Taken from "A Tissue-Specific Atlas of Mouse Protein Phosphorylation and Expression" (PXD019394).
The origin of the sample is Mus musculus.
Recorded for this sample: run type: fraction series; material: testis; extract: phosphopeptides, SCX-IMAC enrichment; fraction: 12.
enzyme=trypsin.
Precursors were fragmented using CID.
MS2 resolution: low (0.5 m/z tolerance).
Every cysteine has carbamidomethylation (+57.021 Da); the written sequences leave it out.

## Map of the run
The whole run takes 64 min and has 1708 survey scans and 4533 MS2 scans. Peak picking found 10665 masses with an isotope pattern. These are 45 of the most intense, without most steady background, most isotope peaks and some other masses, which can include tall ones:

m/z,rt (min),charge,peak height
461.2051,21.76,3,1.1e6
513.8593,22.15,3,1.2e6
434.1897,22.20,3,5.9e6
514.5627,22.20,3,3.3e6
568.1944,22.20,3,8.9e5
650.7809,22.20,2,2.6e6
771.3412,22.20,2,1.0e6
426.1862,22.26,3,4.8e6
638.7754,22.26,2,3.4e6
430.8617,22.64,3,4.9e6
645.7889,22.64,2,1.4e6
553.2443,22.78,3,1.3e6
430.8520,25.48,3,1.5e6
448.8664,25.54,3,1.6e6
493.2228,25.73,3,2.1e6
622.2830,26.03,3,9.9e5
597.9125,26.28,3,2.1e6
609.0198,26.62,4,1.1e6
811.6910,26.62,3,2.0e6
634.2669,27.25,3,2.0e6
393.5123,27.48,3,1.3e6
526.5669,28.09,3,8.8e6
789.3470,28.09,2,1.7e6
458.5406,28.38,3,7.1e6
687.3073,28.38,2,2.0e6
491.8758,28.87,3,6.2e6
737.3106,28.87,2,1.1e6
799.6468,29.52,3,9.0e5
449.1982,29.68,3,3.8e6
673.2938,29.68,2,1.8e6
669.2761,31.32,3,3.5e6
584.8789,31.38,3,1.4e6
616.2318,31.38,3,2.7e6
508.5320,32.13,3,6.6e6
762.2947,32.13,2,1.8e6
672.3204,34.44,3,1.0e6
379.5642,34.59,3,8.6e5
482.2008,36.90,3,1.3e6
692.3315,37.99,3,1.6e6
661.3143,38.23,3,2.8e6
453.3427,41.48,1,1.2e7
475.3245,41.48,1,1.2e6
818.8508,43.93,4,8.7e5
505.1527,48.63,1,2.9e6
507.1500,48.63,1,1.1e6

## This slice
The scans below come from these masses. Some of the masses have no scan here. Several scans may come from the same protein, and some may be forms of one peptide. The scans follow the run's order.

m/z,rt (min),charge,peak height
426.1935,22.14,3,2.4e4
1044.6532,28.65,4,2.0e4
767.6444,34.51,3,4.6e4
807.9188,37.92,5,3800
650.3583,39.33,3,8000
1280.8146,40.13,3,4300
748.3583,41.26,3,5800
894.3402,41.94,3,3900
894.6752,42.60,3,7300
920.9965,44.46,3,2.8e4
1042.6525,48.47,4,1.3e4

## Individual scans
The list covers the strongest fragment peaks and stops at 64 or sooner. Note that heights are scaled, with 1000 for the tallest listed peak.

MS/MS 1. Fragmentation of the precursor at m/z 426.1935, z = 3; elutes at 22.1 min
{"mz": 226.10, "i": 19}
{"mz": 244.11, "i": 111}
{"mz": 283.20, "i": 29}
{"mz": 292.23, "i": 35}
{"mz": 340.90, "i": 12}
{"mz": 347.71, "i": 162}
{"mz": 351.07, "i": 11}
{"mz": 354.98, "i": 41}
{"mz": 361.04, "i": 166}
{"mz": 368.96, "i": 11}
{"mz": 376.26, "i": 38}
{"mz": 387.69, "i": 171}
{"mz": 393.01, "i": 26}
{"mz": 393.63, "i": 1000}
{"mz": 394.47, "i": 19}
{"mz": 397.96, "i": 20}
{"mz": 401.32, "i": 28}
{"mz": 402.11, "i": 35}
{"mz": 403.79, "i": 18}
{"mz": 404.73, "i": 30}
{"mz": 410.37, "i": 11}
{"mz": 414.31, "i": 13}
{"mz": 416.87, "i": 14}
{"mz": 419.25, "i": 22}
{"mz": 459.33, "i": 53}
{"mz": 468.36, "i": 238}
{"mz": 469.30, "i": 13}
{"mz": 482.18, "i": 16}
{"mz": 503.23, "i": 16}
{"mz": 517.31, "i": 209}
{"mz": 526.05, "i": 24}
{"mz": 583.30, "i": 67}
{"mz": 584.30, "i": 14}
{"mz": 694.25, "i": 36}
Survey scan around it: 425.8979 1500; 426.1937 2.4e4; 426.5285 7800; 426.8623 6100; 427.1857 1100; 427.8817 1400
Marked peaks: y6+ = 694.25, y6++ = 347.71, y7++ = 376.26, y8++ = 404.73, b7+ = 583.30, b7++ = 292.23, y2+ or b2+ = 244.11, b11-H3PO4++ or y11-H3PO4++ = 468.36, y11++ or b11++ = 517.31, p-H3PO4+++ = 393.63, b7+ M+1 = 584.30
Peptide candidates:
1. SRGPAGGPDGT(+79.97)PK	very strong
Source protein: Zinc finger CW-type PWWP domain protein 1 (Zcwpw1, Q6IR42)

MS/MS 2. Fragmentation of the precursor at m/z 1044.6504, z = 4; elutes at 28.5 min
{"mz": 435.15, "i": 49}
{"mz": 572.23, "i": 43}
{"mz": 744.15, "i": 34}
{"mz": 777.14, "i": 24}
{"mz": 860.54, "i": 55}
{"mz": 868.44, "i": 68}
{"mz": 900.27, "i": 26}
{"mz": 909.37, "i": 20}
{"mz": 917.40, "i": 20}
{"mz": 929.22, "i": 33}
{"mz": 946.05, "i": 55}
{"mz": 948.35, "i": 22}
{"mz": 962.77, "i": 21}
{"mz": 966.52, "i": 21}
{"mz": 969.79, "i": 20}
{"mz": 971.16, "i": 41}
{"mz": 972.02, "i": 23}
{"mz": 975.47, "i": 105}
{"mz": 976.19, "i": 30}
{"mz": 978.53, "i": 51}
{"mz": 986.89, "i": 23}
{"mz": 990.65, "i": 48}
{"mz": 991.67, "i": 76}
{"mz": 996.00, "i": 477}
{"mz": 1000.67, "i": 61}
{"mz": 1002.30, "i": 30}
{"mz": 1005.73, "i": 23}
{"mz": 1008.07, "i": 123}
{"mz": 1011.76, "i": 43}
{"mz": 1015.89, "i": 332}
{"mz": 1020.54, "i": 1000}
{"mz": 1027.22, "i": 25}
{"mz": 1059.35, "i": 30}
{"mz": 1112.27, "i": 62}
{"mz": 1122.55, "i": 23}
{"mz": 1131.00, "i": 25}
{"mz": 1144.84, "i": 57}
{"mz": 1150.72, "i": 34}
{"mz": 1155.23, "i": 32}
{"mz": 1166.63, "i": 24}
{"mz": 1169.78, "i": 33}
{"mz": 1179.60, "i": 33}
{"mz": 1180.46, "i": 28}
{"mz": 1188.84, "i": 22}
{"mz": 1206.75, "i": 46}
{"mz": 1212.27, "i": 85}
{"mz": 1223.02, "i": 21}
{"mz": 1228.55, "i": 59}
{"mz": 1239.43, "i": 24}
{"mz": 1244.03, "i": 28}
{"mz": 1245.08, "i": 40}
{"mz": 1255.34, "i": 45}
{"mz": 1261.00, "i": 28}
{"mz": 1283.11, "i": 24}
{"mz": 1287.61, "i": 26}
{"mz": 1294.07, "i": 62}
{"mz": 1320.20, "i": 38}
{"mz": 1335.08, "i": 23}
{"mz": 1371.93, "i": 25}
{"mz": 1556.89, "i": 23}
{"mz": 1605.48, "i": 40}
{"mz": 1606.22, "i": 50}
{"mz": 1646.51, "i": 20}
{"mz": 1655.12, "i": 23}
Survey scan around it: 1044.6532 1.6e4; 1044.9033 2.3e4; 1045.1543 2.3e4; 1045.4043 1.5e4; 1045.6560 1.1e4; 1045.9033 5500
Marked peaks: no assignments
Peptide candidates: unassigned

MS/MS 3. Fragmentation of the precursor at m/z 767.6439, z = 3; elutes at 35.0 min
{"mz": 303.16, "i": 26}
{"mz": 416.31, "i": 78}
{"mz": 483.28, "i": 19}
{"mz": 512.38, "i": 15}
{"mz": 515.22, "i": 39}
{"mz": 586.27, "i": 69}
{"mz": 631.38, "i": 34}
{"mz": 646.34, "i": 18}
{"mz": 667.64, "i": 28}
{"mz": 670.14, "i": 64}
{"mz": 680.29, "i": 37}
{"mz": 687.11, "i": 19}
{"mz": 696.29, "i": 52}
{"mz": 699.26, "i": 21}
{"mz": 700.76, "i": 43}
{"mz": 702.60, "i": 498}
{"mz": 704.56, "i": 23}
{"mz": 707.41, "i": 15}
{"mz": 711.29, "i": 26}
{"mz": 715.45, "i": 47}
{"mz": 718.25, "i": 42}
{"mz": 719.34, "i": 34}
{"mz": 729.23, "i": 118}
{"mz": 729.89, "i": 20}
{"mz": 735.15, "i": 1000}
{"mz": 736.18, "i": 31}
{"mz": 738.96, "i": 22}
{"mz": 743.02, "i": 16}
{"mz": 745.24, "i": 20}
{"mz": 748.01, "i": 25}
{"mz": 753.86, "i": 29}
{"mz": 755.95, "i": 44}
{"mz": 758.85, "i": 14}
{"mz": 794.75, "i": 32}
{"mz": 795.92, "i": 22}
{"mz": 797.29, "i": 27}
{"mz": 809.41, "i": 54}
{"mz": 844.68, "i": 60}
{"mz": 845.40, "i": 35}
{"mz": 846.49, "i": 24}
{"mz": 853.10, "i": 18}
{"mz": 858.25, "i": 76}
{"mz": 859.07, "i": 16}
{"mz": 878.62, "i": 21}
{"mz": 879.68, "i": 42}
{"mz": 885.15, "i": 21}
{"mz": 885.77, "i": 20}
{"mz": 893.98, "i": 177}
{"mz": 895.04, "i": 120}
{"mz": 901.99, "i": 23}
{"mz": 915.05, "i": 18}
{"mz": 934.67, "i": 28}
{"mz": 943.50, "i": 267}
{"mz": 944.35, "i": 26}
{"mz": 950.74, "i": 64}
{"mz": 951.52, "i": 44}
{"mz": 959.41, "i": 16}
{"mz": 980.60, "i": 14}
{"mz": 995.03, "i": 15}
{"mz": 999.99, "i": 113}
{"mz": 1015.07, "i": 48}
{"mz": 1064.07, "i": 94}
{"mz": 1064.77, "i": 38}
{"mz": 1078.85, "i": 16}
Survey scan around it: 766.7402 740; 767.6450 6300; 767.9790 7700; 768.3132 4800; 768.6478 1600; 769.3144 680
Marked peaks: y2+ = 303.16, y3+ = 416.31, y5+ = 586.27, y6+ = 715.45, b11++ = 729.23, b14++ = 893.98, b15++ = 943.50, b16++ = 999.99, b17++ = 1064.07, b11-H3PO4++ = 680.29, b13-H3PO4++ = 809.41, b17-H3PO4++ = 1015.07, p-H3PO4+++ = 735.15
Peptide candidates:
1. KQVREES(+79.97)GS(+79.97)S(+79.97)EEEAVLQR	moderate
Source protein: HIRA-interacting protein 3 (Hirip3, Q8BLH7), if the peptide is right

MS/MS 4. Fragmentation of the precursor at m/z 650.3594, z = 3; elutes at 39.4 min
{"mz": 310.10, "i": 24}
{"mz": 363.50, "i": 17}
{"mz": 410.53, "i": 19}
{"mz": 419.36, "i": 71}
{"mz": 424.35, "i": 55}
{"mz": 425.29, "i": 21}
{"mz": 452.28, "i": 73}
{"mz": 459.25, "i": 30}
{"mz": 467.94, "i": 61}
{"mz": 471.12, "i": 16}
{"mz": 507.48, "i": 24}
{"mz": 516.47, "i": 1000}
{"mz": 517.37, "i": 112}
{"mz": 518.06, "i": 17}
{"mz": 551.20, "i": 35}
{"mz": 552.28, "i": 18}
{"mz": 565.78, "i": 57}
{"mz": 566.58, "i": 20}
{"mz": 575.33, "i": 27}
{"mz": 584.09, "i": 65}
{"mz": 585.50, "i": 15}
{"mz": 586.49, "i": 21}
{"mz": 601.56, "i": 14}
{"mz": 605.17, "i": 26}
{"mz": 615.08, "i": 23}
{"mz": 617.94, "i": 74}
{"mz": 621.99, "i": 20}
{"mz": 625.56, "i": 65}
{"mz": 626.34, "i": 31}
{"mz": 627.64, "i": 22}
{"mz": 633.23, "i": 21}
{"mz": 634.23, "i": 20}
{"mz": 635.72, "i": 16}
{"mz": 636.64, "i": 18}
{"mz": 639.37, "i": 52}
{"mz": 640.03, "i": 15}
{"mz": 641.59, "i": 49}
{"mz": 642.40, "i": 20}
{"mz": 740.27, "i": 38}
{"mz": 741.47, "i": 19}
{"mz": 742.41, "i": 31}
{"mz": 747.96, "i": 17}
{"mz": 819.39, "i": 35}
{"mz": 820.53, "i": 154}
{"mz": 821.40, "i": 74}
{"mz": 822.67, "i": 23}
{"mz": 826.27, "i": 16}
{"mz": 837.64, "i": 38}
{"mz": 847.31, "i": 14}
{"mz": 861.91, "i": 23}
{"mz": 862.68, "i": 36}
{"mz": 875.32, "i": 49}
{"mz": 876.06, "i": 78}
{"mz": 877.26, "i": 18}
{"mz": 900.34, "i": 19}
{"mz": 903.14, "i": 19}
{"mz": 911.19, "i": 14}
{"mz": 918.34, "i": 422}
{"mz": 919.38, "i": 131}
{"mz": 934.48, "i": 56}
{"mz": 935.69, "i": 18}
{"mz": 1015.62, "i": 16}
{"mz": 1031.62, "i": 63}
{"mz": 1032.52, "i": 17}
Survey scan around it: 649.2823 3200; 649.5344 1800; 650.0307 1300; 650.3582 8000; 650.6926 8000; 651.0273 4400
Marked peaks: y8+ = 837.64, y9+ = 934.48, y9++ = 467.94, y10+ = 1031.62, y10++ = 516.47, y11++ = 565.78, b2+ = 310.10, b8+ = 918.34, b5-H3PO4+ = 551.20, b8+ M+1 = 919.38, y10+ M+1 = 1032.52
Peptide candidates:
1. KT(+79.97)PELGIVPPPPTARPAK	very strong
Source protein: DENN domain-containing protein 1A (Dennd1a, Q8K382)

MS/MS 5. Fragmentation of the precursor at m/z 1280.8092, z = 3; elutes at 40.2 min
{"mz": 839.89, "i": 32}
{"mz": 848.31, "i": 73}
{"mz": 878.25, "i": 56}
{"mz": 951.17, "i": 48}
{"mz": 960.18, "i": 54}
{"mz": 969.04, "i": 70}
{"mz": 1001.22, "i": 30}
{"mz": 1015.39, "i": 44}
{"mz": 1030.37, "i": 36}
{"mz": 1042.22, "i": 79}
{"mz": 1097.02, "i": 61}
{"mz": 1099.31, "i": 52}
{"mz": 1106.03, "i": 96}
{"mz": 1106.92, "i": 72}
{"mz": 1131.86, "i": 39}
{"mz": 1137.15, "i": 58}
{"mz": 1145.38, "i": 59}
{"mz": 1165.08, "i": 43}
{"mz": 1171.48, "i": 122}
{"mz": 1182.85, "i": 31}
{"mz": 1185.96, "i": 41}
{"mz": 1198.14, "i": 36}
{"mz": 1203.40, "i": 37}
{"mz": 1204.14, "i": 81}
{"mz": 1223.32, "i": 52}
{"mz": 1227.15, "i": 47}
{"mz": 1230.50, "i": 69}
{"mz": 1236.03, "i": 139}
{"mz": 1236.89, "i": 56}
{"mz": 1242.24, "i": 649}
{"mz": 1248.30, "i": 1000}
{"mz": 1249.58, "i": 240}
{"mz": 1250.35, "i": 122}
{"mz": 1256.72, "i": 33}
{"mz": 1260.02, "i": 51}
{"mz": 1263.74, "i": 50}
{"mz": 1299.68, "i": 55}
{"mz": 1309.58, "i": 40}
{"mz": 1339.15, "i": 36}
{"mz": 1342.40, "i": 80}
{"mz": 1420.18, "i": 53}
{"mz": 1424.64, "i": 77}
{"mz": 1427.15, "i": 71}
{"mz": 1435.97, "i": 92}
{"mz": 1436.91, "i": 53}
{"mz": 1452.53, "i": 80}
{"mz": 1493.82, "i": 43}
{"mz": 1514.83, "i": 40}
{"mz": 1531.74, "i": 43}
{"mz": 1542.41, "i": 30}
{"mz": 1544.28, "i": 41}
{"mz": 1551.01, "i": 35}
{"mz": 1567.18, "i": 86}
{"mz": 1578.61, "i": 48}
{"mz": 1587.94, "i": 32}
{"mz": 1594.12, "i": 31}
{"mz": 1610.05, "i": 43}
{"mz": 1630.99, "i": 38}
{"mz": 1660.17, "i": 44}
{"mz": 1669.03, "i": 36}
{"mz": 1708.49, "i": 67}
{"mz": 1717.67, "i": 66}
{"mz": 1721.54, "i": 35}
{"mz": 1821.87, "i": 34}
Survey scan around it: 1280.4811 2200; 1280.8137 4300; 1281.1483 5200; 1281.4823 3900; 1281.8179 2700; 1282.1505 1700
Marked peaks: y7+ = 878.25, y10+ = 1223.32, y12+ = 1452.53, y13+ = 1567.18, y18++ = 1106.03, y21++ = 1249.58, y24++ = 1435.97, y26++ = 1551.01, y32+++ = 1204.14, b10+ = 969.04, b12+ = 1227.15, b13+ = 1342.40, y33-H2O+++ = 1236.03, b10-H2O+ = 951.17, b22-H3PO4++ = 1145.38, b24-H3PO4++ = 1260.02, y33+++ or b23-H2O++ = 1242.24, p-H3PO4+++ = 1248.30
Peptide candidates:
1. DDAGAGT(+79.97)ADDEEDGDDEKEEKDNDDDDEENVFLK via the M+1 peak	strong
Source protein: Acrosomal protein KIAA1210 (Kiaa1210, E9Q0C6)

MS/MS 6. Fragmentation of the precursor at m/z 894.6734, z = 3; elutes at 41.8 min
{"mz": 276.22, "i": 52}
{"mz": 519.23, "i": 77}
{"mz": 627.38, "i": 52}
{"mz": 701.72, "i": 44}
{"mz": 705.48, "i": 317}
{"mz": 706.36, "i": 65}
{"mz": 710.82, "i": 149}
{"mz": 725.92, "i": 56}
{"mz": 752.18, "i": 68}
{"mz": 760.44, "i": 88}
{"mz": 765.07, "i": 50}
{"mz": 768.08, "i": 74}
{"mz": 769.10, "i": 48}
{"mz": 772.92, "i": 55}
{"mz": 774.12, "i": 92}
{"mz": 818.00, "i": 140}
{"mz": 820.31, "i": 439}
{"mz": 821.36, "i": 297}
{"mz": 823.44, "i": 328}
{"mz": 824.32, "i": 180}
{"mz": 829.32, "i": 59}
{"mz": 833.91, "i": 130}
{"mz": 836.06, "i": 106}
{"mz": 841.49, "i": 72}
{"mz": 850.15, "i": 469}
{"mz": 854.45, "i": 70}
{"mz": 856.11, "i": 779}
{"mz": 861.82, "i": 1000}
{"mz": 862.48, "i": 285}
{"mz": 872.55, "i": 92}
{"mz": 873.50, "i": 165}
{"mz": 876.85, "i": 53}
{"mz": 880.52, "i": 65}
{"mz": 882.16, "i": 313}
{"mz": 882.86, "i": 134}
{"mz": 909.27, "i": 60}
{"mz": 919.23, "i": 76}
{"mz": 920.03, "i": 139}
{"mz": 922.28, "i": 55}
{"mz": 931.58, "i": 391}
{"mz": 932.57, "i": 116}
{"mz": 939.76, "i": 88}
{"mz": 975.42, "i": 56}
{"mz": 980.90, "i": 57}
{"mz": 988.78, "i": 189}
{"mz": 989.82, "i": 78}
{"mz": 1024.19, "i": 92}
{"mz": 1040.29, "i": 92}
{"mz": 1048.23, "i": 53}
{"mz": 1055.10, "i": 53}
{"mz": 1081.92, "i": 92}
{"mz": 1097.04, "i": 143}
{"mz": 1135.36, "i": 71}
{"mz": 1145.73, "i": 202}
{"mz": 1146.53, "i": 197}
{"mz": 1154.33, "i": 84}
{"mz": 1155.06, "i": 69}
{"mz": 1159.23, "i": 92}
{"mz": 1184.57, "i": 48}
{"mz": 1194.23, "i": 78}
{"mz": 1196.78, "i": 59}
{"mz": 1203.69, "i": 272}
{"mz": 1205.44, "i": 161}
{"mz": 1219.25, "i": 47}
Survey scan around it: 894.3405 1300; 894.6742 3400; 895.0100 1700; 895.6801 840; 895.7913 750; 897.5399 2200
Marked peaks: y2+ = 276.22, y5+ = 705.48, y6+ = 820.31, y7+ = 919.23, y12++ = 774.12, y18++ = 1159.23, b9+ = 1135.36, b15++ = 931.58, b16++ = 988.78, b17++ = 1081.92, b19++ = 1203.69, b12-H3PO4++ = 710.82, b16-H3PO4++ = 939.76, b18-H3PO4++ = 1097.04, b19-H3PO4++ = 1154.33, b14++ or b15-H3PO4++ = 882.16, b20-H3PO4++ or b10-NH3+ = 1205.44, p-H3PO4+++ = 861.82, y5+ M+1 = 706.36, y6+ M+1 = 821.36
Peptide candidates:
1. KVHPFEDS(+79.97)DSS(+79.97)EDEVDWQDTR via the M+1 peak	very weak
2. KVHPFEDS(+79.97)DS(+79.97)SEDEVDWQDTR via the M+1 peak	very weak
3. KVHPFEDSDS(+79.97)S(+79.97)EDEVDWQDTR via the M+1 peak	very weak
Too few site-determining ions to place the modification firmly.
Source protein: Serine/threonine-protein kinase RIO3 (Riok3, Q9DBU3)

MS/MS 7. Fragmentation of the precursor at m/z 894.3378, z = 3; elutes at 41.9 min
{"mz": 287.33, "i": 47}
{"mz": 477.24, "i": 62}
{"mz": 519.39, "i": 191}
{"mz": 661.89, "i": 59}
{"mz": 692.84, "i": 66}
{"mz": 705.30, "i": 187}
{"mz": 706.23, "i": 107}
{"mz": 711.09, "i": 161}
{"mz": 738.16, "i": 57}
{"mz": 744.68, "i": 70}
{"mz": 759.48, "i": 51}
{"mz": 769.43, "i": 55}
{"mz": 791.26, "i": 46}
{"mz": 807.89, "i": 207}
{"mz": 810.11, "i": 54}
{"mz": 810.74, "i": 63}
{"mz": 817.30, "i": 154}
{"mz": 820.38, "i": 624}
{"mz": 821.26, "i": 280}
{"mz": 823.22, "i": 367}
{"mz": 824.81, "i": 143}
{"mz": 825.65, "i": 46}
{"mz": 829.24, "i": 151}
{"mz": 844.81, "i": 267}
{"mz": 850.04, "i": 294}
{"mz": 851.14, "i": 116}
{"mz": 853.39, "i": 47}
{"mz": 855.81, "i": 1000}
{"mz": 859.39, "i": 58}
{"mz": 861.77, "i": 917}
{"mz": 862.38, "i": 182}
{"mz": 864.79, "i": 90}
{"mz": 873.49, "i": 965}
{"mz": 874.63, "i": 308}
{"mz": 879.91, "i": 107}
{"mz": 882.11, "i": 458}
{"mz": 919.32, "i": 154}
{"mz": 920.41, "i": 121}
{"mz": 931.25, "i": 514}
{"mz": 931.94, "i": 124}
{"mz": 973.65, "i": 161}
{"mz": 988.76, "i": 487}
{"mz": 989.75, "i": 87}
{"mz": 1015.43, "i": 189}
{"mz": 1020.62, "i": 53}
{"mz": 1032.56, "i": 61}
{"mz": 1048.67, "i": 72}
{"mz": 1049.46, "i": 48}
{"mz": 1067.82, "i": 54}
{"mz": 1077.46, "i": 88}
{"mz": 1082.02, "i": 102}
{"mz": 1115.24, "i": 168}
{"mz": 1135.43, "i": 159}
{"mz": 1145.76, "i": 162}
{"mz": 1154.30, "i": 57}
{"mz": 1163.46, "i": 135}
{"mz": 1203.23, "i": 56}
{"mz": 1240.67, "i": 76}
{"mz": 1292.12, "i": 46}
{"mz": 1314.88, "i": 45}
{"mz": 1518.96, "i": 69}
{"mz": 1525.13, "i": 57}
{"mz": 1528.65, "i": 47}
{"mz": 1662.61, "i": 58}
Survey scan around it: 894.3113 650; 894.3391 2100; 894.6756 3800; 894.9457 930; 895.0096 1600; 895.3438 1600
Marked peaks: y5+ = 705.30, y6+ = 820.38, y7+ = 919.32, y9+ = 1163.46, b7+ = 853.39, b9+ = 1135.43, b13++ = 817.30, b14++ = 882.11, b15++ = 931.25, b16++ = 988.76, b17++ = 1082.02, b18++ = 1145.76, b12-H3PO4++ = 711.09, b19-H3PO4++ = 1154.30, b9-H3PO4++ or y4+ = 519.39, p-H3PO4+++ = 861.77, y5+ M+1 = 706.23, y6+ M+1 = 821.26
Peptide candidates:
1. KVHPFEDS(+79.97)DSS(+79.97)EDEVDWQDTR	weak
2. KVHPFEDS(+79.97)DS(+79.97)SEDEVDWQDTR	very weak
3. KVHPFEDSDS(+79.97)S(+79.97)EDEVDWQDTR	very weak
Too few site-determining ions to place the modification firmly.
Source protein: Serine/threonine-protein kinase RIO3 (Riok3, Q9DBU3)

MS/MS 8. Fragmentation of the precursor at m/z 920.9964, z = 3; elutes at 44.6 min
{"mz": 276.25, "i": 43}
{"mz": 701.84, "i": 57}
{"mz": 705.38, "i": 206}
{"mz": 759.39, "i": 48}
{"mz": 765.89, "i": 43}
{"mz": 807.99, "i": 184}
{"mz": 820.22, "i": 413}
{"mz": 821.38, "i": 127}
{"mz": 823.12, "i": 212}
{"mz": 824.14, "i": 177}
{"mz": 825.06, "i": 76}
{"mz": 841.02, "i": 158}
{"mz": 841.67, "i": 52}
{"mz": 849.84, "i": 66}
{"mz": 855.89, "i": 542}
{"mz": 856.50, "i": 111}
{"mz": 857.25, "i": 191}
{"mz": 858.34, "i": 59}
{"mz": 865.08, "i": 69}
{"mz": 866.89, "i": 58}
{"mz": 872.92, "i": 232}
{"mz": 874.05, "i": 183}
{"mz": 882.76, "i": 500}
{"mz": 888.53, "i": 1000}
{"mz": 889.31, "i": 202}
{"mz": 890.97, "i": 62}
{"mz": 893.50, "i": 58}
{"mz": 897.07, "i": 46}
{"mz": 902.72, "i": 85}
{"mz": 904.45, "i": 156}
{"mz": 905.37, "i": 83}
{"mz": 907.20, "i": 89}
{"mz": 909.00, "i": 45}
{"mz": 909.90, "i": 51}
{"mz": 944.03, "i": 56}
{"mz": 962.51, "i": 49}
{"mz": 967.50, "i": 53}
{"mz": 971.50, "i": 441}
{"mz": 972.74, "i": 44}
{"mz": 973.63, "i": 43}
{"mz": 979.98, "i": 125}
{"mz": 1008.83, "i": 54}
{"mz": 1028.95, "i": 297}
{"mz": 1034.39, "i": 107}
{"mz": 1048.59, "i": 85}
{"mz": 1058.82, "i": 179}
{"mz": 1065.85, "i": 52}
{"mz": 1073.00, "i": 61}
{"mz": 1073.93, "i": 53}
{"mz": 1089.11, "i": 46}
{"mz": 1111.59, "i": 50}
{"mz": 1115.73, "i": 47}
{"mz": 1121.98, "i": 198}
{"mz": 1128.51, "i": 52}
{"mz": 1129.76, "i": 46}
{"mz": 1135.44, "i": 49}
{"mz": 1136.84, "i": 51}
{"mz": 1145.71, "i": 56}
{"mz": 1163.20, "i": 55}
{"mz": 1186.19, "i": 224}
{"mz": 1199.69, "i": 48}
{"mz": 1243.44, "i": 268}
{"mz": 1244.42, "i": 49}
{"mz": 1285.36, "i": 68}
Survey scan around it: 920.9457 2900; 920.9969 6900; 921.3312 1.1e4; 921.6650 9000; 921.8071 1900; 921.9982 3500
Marked peaks: y2+ = 276.25, y5+ = 705.38, y6+ = 820.22, y8+ = 1048.59, b9+ = 1135.44, b13++ = 857.25, b15++ = 971.50, b16++ = 1028.95, b17++ = 1121.98, b18++ = 1186.19, b19++ = 1243.44, b14-H3PO4++ = 872.92, b16-H3PO4++ = 979.98, b17-H3PO4++ = 1073.00, b18-H3PO4++ = 1136.84, p-H3PO4+++ = 888.53, y6+ M+1 = 821.38
Peptide candidates:
1. KVHPFEDS(+79.97)DS(+79.97)S(+79.97)EDEVDWQDTR	moderate
Source protein: Serine/threonine-protein kinase RIO3 (Riok3, Q9DBU3), if the peptide is right

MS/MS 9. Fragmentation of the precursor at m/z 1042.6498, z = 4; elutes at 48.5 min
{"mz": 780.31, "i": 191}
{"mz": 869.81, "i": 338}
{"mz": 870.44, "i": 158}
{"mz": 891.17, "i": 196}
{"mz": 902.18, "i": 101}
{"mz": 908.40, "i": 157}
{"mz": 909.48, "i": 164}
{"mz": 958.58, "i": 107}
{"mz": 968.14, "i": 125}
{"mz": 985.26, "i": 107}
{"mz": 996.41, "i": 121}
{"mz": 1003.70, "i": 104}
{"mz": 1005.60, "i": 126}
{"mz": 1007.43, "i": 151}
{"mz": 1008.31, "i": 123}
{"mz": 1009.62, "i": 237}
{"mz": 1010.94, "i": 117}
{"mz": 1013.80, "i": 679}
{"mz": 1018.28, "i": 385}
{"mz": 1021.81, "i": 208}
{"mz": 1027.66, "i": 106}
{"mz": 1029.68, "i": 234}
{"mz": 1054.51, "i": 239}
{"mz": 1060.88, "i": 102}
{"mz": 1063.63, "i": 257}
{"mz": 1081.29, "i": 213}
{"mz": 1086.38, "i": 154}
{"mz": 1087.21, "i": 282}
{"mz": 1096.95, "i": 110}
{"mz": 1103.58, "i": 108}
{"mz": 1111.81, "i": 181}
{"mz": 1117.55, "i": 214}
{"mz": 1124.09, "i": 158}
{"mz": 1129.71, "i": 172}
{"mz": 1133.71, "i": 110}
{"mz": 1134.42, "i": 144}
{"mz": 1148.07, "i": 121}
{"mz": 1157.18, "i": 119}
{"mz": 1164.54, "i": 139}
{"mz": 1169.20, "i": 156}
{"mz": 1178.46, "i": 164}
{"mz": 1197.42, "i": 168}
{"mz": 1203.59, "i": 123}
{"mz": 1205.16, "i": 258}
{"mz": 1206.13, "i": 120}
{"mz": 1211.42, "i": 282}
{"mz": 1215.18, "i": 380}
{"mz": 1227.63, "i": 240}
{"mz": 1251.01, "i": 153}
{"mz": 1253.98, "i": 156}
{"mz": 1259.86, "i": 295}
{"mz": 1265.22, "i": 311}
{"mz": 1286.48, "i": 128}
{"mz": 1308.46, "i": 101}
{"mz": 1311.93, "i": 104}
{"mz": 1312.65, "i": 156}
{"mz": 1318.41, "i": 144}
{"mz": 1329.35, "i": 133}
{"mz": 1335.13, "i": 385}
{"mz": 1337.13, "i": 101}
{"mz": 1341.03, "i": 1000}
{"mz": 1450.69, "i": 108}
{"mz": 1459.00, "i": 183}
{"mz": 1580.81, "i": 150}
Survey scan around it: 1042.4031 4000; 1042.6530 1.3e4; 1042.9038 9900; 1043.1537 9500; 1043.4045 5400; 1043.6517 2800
Marked peaks: y6+ = 780.31, y7+ = 908.40, y8+ = 1007.43, y14++ = 869.81, b20++ = 1215.18, b22++ = 1337.13, b24++ = 1459.00, b26++ = 1580.81, b33+++ = 1341.03, y19-H3PO4++ = 1133.71, b32-H3PO4+++ = 1265.22, p-H3PO4++++ = 1018.28, y8+ M+1 = 1008.31
Peptide candidates:
1. RCDVQEDS(+79.97)EGSETDDNKDST(+79.97)PFEDNEVQDEFLEK via the M+1 peak	very weak
2. RCDVQEDSEGS(+79.97)ETDDNKDST(+79.97)PFEDNEVQDEFLEK via the M+1 peak	very weak
3. RCDVQEDS(+79.97)EGSETDDNKDS(+79.97)TPFEDNEVQDEFLEK via the M+1 peak	very weak
4. RCDVQEDSEGS(+79.97)ETDDNKDS(+79.97)TPFEDNEVQDEFLEK via the M+1 peak	very weak
Too few site-determining ions to place the modification firmly.
Source protein: Tyrosine-protein kinase BAZ1B (Baz1b, Q9Z277), if the peptide is right

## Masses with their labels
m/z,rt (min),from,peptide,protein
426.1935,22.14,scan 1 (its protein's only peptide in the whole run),SRGPAGGPDGT(+79.97)PK,Zcwpw1 (rests on one peptide)
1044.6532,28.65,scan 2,unassigned,-
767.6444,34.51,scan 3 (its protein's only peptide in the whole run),KQVREES(+79.97)GS(+79.97)S(+79.97)EEEAVLQR (uncertain),"Hirip3, if the peptide is right (rests on one peptide)"
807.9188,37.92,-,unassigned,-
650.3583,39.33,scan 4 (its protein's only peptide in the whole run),KT(+79.97)PELGIVPPPPTARPAK,Dennd1a (rests on one peptide)
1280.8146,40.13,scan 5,DDAGAGT(+79.97)ADDEEDGDDEKEEKDNDDDDEENVFLK via the M+1 peak,Kiaa1210
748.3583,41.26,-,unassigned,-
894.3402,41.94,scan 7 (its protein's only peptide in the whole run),KVHPFEDS(+79.97)DSS(+79.97)EDEVDWQDTR (site uncertain),Riok3 (rests on one peptide)
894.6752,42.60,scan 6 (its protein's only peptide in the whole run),KVHPFEDS(+79.97)DSS(+79.97)EDEVDWQDTR via the M+1 peak (site uncertain),Riok3 (rests on one peptide)
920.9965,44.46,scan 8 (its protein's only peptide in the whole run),KVHPFEDS(+79.97)DS(+79.97)S(+79.97)EDEVDWQDTR (uncertain),"Riok3, if the peptide is right (rests on one peptide)"
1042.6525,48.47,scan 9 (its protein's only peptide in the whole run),RCDVQEDS(+79.97)EGSETDDNKDST(+79.97)PFEDNEVQDEFLEK via the M+1 peak (only a guess),"Baz1b, if the peptide is right (rests on one peptide)"